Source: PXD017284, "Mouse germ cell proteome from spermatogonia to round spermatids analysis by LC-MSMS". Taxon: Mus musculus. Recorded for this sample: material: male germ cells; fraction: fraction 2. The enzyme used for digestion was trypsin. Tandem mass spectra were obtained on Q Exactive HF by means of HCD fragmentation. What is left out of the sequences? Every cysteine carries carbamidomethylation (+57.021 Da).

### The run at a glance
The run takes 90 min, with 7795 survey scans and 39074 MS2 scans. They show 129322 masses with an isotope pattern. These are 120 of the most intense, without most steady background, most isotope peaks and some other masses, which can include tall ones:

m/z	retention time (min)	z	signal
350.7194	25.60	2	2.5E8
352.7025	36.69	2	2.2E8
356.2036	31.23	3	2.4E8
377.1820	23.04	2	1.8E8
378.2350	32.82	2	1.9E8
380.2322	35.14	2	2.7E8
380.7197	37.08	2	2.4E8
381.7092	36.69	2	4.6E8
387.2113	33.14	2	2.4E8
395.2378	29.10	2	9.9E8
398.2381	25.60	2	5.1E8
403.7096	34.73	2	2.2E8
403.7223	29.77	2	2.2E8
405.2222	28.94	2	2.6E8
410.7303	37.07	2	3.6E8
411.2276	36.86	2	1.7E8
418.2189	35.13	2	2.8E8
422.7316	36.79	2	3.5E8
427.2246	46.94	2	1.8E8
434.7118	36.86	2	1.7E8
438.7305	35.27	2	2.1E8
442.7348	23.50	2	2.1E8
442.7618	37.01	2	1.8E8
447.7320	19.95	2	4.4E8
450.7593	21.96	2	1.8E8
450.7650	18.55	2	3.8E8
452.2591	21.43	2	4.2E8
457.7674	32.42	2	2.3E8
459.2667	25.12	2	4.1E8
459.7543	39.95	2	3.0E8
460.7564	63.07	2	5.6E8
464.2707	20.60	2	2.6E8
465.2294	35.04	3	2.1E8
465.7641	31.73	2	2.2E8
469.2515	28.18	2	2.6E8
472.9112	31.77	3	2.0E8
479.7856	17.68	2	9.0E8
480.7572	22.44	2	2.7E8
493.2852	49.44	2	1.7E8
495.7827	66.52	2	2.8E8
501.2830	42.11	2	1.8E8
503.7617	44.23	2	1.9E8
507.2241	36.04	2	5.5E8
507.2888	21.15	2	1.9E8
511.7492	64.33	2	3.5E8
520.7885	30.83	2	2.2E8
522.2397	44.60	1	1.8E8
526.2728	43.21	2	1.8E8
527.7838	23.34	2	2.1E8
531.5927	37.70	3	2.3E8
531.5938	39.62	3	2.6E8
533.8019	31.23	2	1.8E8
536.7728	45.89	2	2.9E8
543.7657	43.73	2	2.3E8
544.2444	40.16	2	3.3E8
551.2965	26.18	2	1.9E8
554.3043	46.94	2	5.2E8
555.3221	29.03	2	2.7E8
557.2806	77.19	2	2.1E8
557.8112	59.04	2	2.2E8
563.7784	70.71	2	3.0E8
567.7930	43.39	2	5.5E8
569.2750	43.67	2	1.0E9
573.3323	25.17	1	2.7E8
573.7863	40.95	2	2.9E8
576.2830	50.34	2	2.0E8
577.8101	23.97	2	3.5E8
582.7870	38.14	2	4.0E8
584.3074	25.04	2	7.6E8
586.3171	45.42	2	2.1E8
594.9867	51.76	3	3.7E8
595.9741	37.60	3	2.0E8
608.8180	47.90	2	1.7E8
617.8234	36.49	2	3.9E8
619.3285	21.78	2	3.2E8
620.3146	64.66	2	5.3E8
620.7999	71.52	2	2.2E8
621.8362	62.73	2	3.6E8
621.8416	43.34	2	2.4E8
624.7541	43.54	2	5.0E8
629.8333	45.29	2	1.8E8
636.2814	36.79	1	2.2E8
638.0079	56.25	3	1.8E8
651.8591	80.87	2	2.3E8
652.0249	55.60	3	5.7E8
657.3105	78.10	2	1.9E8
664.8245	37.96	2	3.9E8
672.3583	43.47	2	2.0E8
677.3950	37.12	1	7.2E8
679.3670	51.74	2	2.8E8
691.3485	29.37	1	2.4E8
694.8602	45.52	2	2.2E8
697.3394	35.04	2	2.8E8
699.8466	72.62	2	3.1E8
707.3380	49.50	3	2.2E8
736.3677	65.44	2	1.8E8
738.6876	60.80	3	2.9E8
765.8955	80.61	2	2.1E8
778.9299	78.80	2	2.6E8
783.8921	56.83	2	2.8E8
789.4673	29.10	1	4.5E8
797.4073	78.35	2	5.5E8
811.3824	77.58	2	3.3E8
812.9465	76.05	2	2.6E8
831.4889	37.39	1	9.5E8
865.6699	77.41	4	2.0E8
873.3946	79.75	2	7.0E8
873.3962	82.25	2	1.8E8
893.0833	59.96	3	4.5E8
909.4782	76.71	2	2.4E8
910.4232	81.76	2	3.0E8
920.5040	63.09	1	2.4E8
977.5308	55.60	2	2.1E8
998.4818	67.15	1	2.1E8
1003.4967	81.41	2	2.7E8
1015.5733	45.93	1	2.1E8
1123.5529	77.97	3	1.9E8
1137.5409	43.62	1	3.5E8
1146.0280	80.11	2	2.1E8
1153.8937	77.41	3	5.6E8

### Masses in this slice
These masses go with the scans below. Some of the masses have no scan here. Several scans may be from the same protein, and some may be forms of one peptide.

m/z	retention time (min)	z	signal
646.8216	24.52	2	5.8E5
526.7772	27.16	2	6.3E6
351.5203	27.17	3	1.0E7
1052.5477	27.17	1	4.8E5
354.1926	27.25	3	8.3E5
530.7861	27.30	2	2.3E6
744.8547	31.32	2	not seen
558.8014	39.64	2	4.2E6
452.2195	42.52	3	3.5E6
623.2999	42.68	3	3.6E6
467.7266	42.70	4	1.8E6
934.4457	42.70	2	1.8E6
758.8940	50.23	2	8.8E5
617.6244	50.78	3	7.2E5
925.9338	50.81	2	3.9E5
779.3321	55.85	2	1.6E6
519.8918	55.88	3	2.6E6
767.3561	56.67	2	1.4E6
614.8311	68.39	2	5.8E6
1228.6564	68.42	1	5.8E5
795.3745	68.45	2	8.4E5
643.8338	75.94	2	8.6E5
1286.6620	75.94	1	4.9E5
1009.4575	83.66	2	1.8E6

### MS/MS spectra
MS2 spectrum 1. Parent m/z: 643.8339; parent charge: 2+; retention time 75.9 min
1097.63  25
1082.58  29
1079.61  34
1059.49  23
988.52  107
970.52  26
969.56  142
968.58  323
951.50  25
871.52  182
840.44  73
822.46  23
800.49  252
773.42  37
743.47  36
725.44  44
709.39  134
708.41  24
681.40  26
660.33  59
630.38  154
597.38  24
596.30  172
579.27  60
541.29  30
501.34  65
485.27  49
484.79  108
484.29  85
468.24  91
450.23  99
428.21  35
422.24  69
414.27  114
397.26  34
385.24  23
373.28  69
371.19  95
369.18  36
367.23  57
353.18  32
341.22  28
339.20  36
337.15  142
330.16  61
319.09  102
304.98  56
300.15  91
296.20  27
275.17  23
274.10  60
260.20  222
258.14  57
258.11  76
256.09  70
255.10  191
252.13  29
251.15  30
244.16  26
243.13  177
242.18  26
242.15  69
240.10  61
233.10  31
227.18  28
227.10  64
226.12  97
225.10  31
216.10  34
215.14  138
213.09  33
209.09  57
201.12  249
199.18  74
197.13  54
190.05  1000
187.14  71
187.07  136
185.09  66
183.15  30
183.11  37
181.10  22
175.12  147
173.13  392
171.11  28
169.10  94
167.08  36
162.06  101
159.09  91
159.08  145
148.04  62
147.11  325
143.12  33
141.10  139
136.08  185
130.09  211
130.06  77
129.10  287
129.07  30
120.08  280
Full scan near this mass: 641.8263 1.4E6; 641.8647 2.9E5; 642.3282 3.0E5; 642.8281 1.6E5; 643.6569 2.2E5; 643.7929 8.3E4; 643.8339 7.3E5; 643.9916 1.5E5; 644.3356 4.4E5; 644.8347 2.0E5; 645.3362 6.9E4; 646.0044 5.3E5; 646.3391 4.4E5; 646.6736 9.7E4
Best hit: [Acetyl]-M[Oxidation]EPAGLEQILK (99%)
From: Importin-4 (Ipo4, Q8VI75)
Assigned peaks: 129.10 y1-H2O; 130.09 y1-NH3; 147.11 y1; 162.06 a1; 190.05 b1; 226.12 int(PAG); 242.15 int(AGL); 242.18 y2-H2O; 255.10 b2-CH4SO; 260.20 y2; 300.15 int(GLE); 319.09 b2; 339.20 int(PAGL); 353.18 int(LEQ-H2O); 371.19 int(LEQ); 373.28 y3; 468.24 int(PAGLE); 484.79 y9^2; 501.34 y4; 596.30 int(PAGLEQ); 630.38 y5; 743.47 y6; 800.49 y7; 871.52 y8; 968.58 y9; 1079.61 y10-H2O; 1097.63 y10

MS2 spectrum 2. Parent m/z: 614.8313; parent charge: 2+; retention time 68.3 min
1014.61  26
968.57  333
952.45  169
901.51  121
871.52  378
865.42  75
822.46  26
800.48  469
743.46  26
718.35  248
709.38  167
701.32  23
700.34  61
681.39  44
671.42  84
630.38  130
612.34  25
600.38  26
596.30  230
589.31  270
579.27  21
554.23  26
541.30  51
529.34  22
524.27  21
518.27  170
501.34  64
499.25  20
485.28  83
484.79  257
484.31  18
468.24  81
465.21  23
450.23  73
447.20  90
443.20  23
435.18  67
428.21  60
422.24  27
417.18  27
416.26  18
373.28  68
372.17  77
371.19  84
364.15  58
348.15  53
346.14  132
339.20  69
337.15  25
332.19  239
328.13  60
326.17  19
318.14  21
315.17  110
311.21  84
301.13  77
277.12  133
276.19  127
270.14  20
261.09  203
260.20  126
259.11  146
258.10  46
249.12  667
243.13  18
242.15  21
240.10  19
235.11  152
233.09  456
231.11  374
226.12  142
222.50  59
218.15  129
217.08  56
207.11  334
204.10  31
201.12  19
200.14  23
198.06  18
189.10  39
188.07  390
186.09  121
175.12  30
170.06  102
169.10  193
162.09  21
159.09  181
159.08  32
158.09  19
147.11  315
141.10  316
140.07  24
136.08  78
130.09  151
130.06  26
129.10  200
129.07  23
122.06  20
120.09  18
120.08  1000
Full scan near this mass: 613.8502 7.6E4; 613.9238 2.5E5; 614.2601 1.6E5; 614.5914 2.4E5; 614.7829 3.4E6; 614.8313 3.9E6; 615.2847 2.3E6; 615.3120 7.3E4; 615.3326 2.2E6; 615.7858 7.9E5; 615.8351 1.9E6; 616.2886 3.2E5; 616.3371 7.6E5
Relative to scan 1, the neutral mass is about 58.01 Da lighter. The peaks in common include scan 1's y3, y4, y5, y6, y7, y8, y9 and y9^2. Moved by the same mass: scan 1's b2 to 261.09.
Best hit: MEPAGLEQILK (99%)
From: Importin-4 (Ipo4, Q8VI75)
Assigned peaks: 129.10 y1-H2O; 130.09 y1-NH3; 147.11 y1; 226.12 int(PAG); 233.09 a2; 242.15 int(AGL); 260.20 y2; 261.09 b2; 339.20 int(PAGL); 371.19 int(LEQ); 373.28 y3; 428.21 int(GLEQ); 468.24 int(PAGLE); 484.31 y4-NH3; 484.79 y9^2; 501.34 y4; 596.30 int(PAGLEQ); 630.38 y5; 743.46 y6; 800.48 y7; 871.52 y8; 952.45 b9-NH3; 968.57 y9
Probably co-isolated: EFSFEAWNAK, 2+, precursor 614.78. Ions: 218.15 y2; 277.12 b2; 332.19 y3; 364.15 b3; 518.27 y4; 589.31 y5; 718.35 y6; 865.42 y7

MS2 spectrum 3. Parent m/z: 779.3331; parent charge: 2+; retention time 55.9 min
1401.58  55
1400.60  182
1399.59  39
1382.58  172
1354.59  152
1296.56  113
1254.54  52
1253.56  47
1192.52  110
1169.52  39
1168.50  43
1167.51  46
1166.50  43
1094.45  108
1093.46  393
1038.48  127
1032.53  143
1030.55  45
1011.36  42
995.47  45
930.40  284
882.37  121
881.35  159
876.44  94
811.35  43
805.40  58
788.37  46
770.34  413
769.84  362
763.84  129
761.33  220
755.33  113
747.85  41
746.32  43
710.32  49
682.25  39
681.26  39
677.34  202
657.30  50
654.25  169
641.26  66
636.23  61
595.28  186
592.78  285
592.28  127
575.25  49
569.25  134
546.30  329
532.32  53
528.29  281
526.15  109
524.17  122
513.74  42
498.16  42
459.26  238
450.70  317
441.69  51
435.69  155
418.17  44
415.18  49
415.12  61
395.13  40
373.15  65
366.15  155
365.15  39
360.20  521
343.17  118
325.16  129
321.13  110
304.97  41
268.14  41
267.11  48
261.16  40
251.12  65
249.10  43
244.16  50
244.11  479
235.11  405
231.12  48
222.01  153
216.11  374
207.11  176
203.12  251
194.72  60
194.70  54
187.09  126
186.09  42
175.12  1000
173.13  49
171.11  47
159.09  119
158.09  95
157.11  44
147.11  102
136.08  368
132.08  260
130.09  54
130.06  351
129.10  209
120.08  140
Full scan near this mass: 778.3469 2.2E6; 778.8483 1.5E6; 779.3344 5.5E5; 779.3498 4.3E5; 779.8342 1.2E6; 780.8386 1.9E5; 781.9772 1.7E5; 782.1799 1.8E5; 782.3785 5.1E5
Best hit: GWEEGVAQMSVGQR and an aluminium ion in place of three protons (+23.958 Da), position not fixed by the fragments (90%)
From: Peptidyl-prolyl cis-trans isomerase FKBP1A (Fkbp1a, P26883)
Assigned peaks: 157.11 y1-H2O; 158.09 y1-NH3; 159.09 immonium W; 175.12 y1; 216.11 a2; 244.11 b2; 343.17 y3-NH3; 360.20 y3; 373.15 b3; 459.26 y4; 498.16 a4; 526.15 b4; 528.29 y5-H2O; 546.30 y5; 654.25 a6; 677.34 y6; 682.25 b6; 770.34 parent-H2O^2; 788.37 y7-NH3; 805.40 y7; 876.44 y8; 1032.53 y10; 1167.51 y11-H2O; 1168.50 y11-NH3; 1296.56 y12-H2O

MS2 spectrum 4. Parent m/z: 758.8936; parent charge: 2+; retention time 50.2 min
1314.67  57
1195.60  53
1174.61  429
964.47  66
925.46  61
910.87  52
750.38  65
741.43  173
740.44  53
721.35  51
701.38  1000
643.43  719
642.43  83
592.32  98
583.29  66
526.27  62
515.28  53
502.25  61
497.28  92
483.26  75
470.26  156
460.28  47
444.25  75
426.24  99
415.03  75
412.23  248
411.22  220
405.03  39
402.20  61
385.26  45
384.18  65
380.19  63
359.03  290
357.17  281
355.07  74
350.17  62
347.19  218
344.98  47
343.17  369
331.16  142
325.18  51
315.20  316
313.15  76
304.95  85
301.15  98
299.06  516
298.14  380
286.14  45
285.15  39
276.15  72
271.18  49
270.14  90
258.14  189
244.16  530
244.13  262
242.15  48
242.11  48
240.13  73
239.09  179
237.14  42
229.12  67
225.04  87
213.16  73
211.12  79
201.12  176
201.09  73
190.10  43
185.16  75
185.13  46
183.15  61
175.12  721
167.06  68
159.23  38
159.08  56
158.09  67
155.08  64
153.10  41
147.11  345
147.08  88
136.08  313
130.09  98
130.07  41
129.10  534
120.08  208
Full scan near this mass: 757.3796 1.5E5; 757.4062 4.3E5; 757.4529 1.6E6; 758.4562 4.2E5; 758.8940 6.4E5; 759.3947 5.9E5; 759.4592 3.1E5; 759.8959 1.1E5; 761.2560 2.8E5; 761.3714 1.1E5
Best hit: DARPLTAAEQAAFR (90%)
From: Serine/threonine-protein kinase N1 (Pkn1, P70268)
Assigned peaks: 120.08 immonium F; 158.09 y1-NH3; 159.08 a2; 175.12 y1; 244.13 int(TAA); 343.17 b3; 592.32 y5; 701.38 y13^2; 721.35 y6; 750.38 parent-NH3^2; 925.46 b9; 964.47 y9; 1174.61 y11; 1195.60 b12

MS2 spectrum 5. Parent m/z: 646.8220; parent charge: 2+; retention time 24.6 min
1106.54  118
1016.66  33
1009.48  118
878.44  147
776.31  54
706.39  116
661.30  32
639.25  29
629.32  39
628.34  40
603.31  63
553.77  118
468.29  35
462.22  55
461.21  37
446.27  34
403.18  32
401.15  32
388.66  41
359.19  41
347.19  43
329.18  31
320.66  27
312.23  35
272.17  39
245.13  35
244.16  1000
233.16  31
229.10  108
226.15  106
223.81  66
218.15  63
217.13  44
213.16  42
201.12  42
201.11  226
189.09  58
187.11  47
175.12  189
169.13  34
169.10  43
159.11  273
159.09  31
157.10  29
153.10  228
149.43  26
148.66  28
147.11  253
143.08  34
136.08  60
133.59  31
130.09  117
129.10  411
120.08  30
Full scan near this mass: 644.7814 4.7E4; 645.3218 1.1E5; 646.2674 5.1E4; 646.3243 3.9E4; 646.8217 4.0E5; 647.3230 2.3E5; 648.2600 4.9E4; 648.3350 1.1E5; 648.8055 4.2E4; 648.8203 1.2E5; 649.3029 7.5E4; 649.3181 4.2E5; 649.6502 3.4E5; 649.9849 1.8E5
Best hit: SVPMGN[Deamidated]THHLAK (98%)
From: Importin-4 (Ipo4, Q8VI75)
Assigned peaks: 129.10 y1-H2O; 130.09 y1-NH3; 147.11 y1; 159.11 a2; 169.10 b2-H2O; 187.11 b2; 201.12 y2-NH3; 218.15 y2; 401.15 int(PMGN[Deamidated]); 468.29 y4; 553.77 y10^2; 603.31 y11^2; 639.25 int(PMGN[Deamidated]TH); 706.39 y6; 878.44 y8; 1009.48 y9; 1106.54 y10

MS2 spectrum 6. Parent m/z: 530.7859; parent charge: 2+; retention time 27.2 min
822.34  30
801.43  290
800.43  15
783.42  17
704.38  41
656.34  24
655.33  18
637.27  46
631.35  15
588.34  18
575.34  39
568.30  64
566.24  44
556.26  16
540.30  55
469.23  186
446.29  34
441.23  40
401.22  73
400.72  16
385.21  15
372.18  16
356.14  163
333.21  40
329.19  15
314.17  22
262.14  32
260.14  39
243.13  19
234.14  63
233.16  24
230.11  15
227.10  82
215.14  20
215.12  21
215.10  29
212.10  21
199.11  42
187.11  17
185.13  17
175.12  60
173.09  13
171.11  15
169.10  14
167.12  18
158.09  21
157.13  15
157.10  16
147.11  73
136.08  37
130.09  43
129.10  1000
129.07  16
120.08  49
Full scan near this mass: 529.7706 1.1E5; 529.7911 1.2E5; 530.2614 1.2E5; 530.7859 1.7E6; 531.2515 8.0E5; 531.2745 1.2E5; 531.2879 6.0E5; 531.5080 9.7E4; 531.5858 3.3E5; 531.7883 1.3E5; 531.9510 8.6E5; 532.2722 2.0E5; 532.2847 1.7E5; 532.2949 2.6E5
Best hit: MKPEELVSK (99%)
From: Death-inducer obliterator 1 (Dido1, Q8C9B9)
Assigned peaks: 129.10 y1-H2O; 130.09 y1-NH3; 147.11 y1; 215.14 y4-NH3^2; 234.14 y2; 260.14 b2; 333.21 y3; 356.14 int(PEE); 372.18 int(EEL); 401.22 y7^2; 446.29 y4; 469.23 int(PEEL); 568.30 int(PEELV); 575.34 y5; 655.33 int(PEELVS); 704.38 y6; 783.42 y7-H2O; 801.43 y7

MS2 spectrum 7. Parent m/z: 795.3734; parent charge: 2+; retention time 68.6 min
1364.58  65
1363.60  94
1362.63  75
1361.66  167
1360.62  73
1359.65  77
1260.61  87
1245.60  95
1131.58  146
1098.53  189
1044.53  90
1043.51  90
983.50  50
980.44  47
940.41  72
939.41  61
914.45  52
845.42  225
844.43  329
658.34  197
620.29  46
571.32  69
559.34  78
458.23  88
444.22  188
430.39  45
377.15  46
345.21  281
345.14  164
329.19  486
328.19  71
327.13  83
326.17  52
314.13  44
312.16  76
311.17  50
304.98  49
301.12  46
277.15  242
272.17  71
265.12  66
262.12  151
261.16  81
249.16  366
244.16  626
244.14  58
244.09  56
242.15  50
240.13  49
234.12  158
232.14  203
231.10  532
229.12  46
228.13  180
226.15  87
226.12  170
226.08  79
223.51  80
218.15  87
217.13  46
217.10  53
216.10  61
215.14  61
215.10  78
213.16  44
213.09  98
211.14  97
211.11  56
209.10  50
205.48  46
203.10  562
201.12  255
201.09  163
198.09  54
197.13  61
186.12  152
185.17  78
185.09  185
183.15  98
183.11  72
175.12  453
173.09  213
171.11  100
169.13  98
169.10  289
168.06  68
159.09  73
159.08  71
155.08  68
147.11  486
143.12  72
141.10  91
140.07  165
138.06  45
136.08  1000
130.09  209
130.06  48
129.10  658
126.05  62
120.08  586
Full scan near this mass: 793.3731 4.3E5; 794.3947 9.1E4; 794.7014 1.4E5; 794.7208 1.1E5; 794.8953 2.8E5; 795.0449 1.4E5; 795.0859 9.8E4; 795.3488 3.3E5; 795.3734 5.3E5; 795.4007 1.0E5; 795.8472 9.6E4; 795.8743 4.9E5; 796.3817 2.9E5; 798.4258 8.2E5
Best hit: TENFN[Deamidated]NFYTLTPK (80%); alternatively TENFNN[Deamidated]FYTLTPK (15%)
The peaks do not settle the modification site.
From: Serine/threonine-protein kinase 17B (Stk17b, Q8BG48)
Assigned peaks (top candidate): 120.08 immonium F; 129.10 y1-H2O; 130.09 y1-NH3; 136.08 immonium Y; 147.11 y1; 203.10 a2; 213.09 b2-H2O; 226.15 y2-H2O; 231.10 b2; 244.16 y2; 327.13 b3-H2O; 328.19 y3-NH3; 345.14 b3; 345.21 y3; 559.34 y5; 983.50 y8; 1098.53 y9; 1245.60 y10; 1359.65 y11

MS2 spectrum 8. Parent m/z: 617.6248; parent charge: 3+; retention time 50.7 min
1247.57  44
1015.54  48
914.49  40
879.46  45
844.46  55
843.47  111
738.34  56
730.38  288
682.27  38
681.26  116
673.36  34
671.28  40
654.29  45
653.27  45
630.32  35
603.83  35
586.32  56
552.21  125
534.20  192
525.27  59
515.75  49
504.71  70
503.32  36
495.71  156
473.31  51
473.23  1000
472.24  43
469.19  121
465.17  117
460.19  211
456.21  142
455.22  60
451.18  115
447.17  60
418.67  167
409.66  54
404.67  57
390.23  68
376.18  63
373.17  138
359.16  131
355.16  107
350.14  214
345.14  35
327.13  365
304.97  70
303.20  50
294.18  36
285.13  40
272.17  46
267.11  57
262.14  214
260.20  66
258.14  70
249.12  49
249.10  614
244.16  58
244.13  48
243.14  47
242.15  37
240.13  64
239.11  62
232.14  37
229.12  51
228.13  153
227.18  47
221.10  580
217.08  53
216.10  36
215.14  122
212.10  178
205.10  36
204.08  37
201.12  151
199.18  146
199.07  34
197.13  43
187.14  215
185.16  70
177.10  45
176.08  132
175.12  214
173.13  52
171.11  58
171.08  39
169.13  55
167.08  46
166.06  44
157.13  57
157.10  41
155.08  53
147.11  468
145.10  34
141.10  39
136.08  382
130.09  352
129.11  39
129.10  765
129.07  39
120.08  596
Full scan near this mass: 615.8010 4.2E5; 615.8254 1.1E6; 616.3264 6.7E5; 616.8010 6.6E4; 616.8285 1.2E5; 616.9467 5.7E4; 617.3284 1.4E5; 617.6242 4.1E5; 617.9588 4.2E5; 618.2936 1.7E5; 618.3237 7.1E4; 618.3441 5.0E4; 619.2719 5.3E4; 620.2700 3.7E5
Best hit: [Gln->pyro-Glu]-QHTDSFHTALGSLPNDK (99%)
From: Importin-4 (Ipo4, Q8VI75)
Assigned peaks: 120.08 immonium F; 129.10 y1-H2O; 130.09 y1-NH3; 147.11 y1; 171.11 int(LG); 173.13 int(SL-CO); 199.07 int(TD-H2O); 201.12 int(SL); 212.10 int(PN); 217.08 int(TD); 221.10 a2; 239.11 int(HT); 240.13 int(LGS-H2O); 242.15 int(ALG); 244.13 y2-H2O; 249.10 b2; 258.14 int(LGS); 262.14 y2; 285.13 int(FH); 327.13 int(PND); 350.14 b3; 359.16 y3-NH3; 376.18 y3; 409.66 b7-H2O^2; 418.67 b7^2; 451.18 int(TDSF); 455.22 y4-H2O; 456.21 y4-NH3; 460.19 b8-H2O^2; 465.17 b4; 469.19 b8^2; 473.23 y4; 495.71 b9-H2O^2; 504.71 b9^2; 534.20 b5-H2O; 552.21 b5; 586.32 y5; 673.36 y6; 681.26 b6-H2O; 730.38 y7; 738.34 b14^2; 843.47 y8; 914.49 y9; 1015.54 y10

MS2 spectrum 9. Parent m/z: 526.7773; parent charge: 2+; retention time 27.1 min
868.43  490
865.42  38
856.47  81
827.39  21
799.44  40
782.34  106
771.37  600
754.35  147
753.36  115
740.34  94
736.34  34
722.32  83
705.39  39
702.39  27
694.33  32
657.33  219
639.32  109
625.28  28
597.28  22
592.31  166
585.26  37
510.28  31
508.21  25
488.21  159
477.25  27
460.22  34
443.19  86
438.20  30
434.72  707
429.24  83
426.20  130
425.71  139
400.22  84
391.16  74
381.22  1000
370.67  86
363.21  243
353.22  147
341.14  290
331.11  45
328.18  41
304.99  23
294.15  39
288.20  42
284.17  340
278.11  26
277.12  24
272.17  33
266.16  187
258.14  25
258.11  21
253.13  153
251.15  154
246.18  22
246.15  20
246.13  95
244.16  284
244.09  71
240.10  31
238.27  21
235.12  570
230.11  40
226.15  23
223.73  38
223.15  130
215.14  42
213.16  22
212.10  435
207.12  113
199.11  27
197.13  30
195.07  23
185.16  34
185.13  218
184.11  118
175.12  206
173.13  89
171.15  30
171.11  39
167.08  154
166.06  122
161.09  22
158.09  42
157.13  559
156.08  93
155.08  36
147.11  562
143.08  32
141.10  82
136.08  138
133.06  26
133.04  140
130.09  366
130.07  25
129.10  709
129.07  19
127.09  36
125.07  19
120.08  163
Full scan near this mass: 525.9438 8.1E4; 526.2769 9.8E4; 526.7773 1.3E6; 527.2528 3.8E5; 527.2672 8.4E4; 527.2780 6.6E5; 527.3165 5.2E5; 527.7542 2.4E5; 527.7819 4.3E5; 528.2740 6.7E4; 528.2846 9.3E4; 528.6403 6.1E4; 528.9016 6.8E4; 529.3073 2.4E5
Best hit: LAPNEFPHK (99%)
From: Sorting nexin-27 (Snx27, Q3UHD6)
Assigned peaks: 120.08 immonium F; 129.10 y1-H2O; 130.09 y1-NH3; 147.11 y1; 157.13 a2; 184.11 int(PN-CO); 185.13 b2; 207.12 int(PH-CO); 212.10 int(PN); 235.12 int(PH); 244.09 int(NE); 266.16 y2-H2O; 277.12 int(EF); 284.17 y2; 341.14 int(PNE); 363.21 y3-H2O; 381.22 y3; 391.16 int(NEF); 425.71 y7-H2O^2; 426.20 y7-NH3^2; 434.72 y7^2; 488.21 int(PNEF); 510.28 y4-H2O; 585.26 int(PNEFP); 639.32 y5-H2O; 657.33 y5; 722.32 int(PNEFPH); 753.36 y6-H2O; 754.35 y6-NH3; 771.37 y6; 868.43 y7

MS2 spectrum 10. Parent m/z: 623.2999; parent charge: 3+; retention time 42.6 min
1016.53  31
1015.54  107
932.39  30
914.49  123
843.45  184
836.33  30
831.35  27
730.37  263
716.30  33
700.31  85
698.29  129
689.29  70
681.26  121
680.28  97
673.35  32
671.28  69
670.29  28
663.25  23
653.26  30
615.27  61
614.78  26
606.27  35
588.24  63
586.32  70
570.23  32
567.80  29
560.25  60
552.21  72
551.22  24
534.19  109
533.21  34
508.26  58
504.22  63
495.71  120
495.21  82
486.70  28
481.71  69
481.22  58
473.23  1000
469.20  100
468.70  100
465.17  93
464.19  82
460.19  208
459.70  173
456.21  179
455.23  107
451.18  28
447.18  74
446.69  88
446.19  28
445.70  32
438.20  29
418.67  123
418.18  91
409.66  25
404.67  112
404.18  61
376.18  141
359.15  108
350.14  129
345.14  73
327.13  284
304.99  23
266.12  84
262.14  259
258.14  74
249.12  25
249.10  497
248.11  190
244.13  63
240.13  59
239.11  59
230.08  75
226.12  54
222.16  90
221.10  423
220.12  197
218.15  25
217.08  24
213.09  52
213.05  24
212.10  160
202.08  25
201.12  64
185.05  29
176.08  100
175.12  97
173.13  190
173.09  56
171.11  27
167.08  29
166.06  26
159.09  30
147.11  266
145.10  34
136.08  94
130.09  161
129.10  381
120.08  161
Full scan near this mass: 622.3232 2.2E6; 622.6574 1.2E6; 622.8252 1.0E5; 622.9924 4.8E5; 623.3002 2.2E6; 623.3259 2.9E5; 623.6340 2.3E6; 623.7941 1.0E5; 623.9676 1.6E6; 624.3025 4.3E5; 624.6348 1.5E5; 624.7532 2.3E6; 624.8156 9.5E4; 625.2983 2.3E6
Compared with scan 8, this peptide measures about 17.03 Da heavier. The peaks in common include that scan's y3, y4, y5, y6, y7, y8, y9 and y10. Shifted by that mass: that scan's b2 to 266.12.
Best hit: QHTDSFHTALGSLPNDK (99%)
From: Importin-4 (Ipo4, Q8VI75)
Assigned peaks: 120.08 immonium F; 129.10 y1-H2O; 130.09 y1-NH3; 145.10 int(TA-CO); 147.11 y1; 171.11 int(LG); 173.09 int(TA); 173.13 int(SL-CO); 201.12 int(SL); 202.08 int(ND-CO); 212.10 int(PN); 217.08 int(TD); 221.10 int(HT-H2O); 230.08 int(ND); 239.11 int(HT); 240.13 int(LGS-H2O); 244.13 y2-H2O; 248.11 b2-H2O; 249.10 b2-NH3; 258.14 int(LGS); 262.14 y2; 266.12 b2; 327.13 int(PND); 350.14 b3-NH3; 359.15 y3-NH3; 376.18 y3; 418.18 b7-H2O^2; 418.67 b7-NH3^2; 455.23 y4-H2O; 456.21 y4-NH3; 464.19 b4-H2O; 465.17 b4-NH3; 468.70 b8-H2O^2; 469.20 b8-NH3^2; 473.23 y4; 504.22 b9-H2O^2; 508.26 y10^2; 551.22 b5-H2O; 552.21 b5-NH3; 567.80 y11-H2O^2; 586.32 y5; 673.35 y6; 698.29 b6-H2O; 716.30 b6; 730.37 y7; 836.33 b7-NH3; 843.45 y8; 914.49 y9; 1015.54 y10

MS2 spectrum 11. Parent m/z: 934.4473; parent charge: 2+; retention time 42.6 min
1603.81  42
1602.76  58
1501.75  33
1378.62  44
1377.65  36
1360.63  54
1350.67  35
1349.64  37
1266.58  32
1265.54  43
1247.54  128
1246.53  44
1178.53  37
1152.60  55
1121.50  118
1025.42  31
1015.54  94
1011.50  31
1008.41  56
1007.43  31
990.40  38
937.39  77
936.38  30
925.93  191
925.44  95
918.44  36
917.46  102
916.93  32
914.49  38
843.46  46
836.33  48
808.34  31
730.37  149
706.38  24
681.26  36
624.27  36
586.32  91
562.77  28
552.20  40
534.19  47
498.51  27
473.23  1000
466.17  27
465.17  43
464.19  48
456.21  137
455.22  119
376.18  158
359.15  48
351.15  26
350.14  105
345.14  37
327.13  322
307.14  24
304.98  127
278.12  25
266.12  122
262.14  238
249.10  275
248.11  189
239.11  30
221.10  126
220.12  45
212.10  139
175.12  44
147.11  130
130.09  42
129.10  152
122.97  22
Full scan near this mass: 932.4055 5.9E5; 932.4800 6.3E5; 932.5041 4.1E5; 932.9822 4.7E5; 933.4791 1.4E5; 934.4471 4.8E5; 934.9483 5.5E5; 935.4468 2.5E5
The same neutral mass as scan 10, in a different charge state and at about the same time. Recurring here: that scan's y2, y3, y4, y5, y7, y8, y9 and y10.
Best hit: QHTDSFHTALGSLPNDK (99%)
From: Importin-4 (Ipo4, Q8VI75)
Assigned peaks: 129.10 y1-H2O; 130.09 y1-NH3; 147.11 y1; 212.10 int(PN); 221.10 int(HT-H2O); 239.11 int(HT); 248.11 b2-H2O; 249.10 b2-NH3; 262.14 y2; 266.12 b2; 327.13 int(PND); 350.14 b3-NH3; 359.15 y3-NH3; 376.18 y3; 455.22 y4-H2O; 456.21 y4-NH3; 464.19 b4-H2O; 465.17 b4-NH3; 473.23 y4; 552.20 b5-NH3; 586.32 y5; 730.37 y7; 836.33 b7-NH3; 843.46 y8; 914.49 y9; 925.44 parent-H2O^2; 925.93 parent-NH3^2; 1007.43 b9-H2O; 1008.41 b9-NH3; 1015.54 y10; 1121.50 b10-NH3; 1152.60 y11; 1178.53 b11-NH3; 1377.65 b13-H2O; 1378.62 b13-NH3; 1602.76 y15

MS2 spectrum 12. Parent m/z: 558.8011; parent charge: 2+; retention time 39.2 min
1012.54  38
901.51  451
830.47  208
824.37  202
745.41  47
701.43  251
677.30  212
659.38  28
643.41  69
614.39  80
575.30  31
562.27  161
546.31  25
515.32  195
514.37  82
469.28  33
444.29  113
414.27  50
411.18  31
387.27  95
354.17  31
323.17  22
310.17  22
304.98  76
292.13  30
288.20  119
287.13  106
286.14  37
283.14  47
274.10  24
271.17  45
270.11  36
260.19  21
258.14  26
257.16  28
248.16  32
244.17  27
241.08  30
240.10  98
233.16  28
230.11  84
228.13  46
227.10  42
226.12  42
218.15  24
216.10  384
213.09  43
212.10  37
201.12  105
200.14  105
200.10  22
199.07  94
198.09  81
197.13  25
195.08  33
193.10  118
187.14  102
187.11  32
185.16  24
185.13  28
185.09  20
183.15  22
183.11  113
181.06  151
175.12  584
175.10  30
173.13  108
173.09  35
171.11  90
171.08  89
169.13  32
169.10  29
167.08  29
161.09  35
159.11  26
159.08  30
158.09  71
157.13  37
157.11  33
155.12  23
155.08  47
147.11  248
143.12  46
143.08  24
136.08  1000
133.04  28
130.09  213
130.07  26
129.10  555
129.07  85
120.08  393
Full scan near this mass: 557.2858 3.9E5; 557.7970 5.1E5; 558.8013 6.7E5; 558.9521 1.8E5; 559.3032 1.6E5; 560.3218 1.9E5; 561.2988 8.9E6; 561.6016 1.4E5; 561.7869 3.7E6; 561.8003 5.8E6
Best hit: SQAESVAGVLR (99%)
From: KN motif and ankyrin repeat domain-containing protein 3 (Kank3, Q9Z1P7)
Assigned peaks: 157.11 y1-H2O; 158.09 y1-NH3; 175.12 y1; 198.09 b2-H2O; 199.07 b2-NH3; 216.10 b2; 228.13 int(VAG); 258.14 int(SVA); 270.11 b3-NH3; 271.17 y2-NH3; 287.13 b3; 288.20 y2; 387.27 y3; 444.29 y4; 515.32 y5; 614.39 y6; 701.43 y7; 830.47 y8; 901.51 y9; 1012.54 y10-NH3

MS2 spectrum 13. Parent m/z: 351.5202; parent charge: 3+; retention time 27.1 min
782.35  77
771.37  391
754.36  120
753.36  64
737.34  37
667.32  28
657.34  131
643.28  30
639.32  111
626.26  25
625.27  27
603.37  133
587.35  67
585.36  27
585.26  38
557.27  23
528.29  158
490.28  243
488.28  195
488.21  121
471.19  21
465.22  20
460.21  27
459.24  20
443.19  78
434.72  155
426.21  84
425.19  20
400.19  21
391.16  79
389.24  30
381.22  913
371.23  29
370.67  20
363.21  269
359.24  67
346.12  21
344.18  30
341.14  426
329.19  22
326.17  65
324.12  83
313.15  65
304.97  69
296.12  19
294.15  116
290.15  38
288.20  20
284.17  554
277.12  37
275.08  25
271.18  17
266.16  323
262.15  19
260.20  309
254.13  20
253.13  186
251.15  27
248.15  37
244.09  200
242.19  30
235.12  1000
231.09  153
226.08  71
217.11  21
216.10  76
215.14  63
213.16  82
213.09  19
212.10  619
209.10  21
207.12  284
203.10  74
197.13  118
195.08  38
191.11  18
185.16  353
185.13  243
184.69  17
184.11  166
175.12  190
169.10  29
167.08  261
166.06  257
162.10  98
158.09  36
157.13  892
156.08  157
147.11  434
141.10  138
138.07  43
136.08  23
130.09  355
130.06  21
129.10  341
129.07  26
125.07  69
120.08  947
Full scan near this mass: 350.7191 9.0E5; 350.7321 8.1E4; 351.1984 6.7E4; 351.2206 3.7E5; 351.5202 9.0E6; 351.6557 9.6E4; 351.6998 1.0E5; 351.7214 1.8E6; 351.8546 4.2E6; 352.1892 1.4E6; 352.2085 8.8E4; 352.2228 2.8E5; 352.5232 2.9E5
The same neutral mass as scan 9, in a different charge state and at about the same time. Shared peaks include scan 9's b2, y1, y2, y3, y5, y6 and y7^2.
Best hit: LAPNEFPHK (99%)
From: Sorting nexin-27 (Snx27, Q3UHD6)
Assigned peaks: 120.08 immonium F; 129.10 y1-H2O; 130.09 y1-NH3; 147.11 y1; 157.13 a2; 185.13 b2; 191.11 y3^2; 266.16 y2-H2O; 284.17 y2; 290.15 y7^3; 341.14 int(PNE); 363.21 y3-H2O; 381.22 y3; 391.16 int(NEF); 426.21 y7-NH3^2; 434.72 y7^2; 488.21 int(PNEF); 528.29 y4; 585.26 int(PNEFP); 639.32 y5-H2O; 657.34 y5; 753.36 y6-H2O; 771.37 y6

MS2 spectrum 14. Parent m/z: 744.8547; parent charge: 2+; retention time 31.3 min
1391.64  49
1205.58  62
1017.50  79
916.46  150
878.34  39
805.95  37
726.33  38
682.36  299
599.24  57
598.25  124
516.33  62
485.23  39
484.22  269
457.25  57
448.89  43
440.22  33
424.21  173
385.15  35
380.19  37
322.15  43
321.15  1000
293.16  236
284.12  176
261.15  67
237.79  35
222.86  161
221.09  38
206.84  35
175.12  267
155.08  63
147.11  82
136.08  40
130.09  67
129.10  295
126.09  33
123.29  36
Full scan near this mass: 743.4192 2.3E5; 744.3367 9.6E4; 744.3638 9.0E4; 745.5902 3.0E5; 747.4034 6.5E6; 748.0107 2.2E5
Best hit: PGESTTSFPQPGQR (99%)
From: Death-inducer obliterator 1 (Dido1, Q8C9B9)
Assigned peaks: 155.08 b2; 175.12 y1; 284.12 b3; 380.19 int(PQPG); 440.22 y4-NH3; 457.25 y4; 682.36 y6; 916.46 y8; 1017.50 y9; 1205.58 y11; 1391.64 y13

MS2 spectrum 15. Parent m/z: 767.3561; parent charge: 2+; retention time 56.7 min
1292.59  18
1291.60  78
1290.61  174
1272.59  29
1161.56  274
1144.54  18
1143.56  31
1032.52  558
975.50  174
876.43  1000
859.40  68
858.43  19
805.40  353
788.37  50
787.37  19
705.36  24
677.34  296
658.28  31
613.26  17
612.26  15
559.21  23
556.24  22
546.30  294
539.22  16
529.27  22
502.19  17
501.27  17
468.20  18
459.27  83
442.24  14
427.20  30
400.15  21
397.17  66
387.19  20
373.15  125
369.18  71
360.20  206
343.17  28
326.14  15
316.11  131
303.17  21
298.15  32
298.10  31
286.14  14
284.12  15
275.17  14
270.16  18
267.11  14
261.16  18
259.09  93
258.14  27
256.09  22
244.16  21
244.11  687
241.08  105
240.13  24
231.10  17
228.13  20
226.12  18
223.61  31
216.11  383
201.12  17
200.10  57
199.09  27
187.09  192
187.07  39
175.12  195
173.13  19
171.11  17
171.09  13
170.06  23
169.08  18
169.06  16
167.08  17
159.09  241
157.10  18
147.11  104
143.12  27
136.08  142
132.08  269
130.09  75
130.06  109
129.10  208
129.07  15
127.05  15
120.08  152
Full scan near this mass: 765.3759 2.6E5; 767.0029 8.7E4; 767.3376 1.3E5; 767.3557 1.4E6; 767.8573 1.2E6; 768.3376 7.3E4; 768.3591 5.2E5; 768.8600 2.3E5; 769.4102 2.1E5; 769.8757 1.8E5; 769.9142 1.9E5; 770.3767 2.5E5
Compared with scan 3, this peptide measures about 23.95 Da lighter. Shared peaks include scan 3's y1, y3, y4, y5, y6, y7, y8 and y10. Shifted by that mass: scan 3's b4 to 502.19, b6 to 658.28.
Best hit: GWEEGVAQMSVGQR (99%)
From: Peptidyl-prolyl cis-trans isomerase FKBP1A (Fkbp1a, P26883)
Assigned peaks: 129.10 int(GV-CO); 143.12 int(VA-CO); 157.10 int(GV); 159.09 immonium W; 169.06 int(EG-H2O); 171.11 int(VA); 175.12 y1; 187.07 int(EG); 200.10 int(AQ); 216.11 a2; 228.13 int(GVA); 231.10 int(EE-CO); 241.08 int(EE-H2O); 244.11 b2; 259.09 int(EE); 286.14 int(EGV); 298.10 int(EEG-H2O); 303.17 y2; 316.11 int(EEG); 343.17 y3-NH3; 360.20 y3; 373.15 b3; 442.24 y4-NH3; 459.27 y4; 502.19 b4; 529.27 y5-NH3; 546.30 y5; 559.21 b5; 658.28 b6; 677.34 y6; 788.37 y7-NH3; 805.40 y7; 858.43 y8-H2O; 859.40 y8-NH3; 876.43 y8; 975.50 y9; 1032.52 y10; 1143.56 y11-H2O; 1144.54 y11-NH3; 1161.56 y11; 1272.59 y12-H2O; 1290.61 y12

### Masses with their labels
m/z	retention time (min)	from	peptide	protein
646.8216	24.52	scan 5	SVPMGN[Deamidated]THHLAK	Ipo4
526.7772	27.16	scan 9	LAPNEFPHK	Snx27
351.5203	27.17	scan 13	LAPNEFPHK	Snx27
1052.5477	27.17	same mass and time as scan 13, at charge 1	LAPNEFPHK	Snx27
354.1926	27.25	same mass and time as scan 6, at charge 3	MKPEELVSK	Dido1
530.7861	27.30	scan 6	MKPEELVSK	Dido1
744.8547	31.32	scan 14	PGESTTSFPQPGQR	Dido1
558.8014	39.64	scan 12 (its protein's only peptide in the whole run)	SQAESVAGVLR	Kank3 (rests on one peptide)
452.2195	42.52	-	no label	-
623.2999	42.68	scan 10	QHTDSFHTALGSLPNDK	Ipo4
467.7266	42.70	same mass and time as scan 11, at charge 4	QHTDSFHTALGSLPNDK	Ipo4
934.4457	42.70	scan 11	QHTDSFHTALGSLPNDK	Ipo4
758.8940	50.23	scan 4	DARPLTAAEQAAFR	Pkn1
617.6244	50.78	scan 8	[Gln->pyro-Glu]-QHTDSFHTALGSLPNDK	Ipo4
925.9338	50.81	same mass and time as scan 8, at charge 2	[Gln->pyro-Glu]-QHTDSFHTALGSLPNDK	Ipo4
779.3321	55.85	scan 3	GWEEGVAQMSVGQR with an aluminium ion in place of three protons (+23.958 Da) (unlocalised)	Fkbp1a
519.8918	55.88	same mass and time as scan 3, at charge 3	GWEEGVAQMSVGQR, carrying an aluminium ion in place of three protons (+23.958 Da) at an undetermined site	Fkbp1a
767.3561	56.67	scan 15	GWEEGVAQMSVGQR	Fkbp1a
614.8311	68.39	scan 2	MEPAGLEQILK	Ipo4
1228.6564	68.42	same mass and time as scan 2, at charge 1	MEPAGLEQILK	Ipo4
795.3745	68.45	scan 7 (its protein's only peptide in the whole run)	TENFN[Deamidated]NFYTLTPK (site uncertain)	Stk17b (rests on one peptide)
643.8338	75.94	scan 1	[Acetyl]-M[Oxidation]EPAGLEQILK	Ipo4
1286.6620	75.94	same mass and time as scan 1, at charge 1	[Acetyl]-M[Oxidation]EPAGLEQILK	Ipo4
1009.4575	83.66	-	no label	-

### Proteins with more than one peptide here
- Scans 1, 2, 5, 8, 10 and 11: 3 peptides of Importin-4 (Ipo4, Q8VI75). These scans cover residues 1-11, 446-457 and 1055-1071 of its 1082 residues.
- Scans 6 and 14: 2 peptides of Death-inducer obliterator 1 (Dido1, Q8C9B9). These scans cover residues 754-762 and 1741-1754 of its 2256 residues.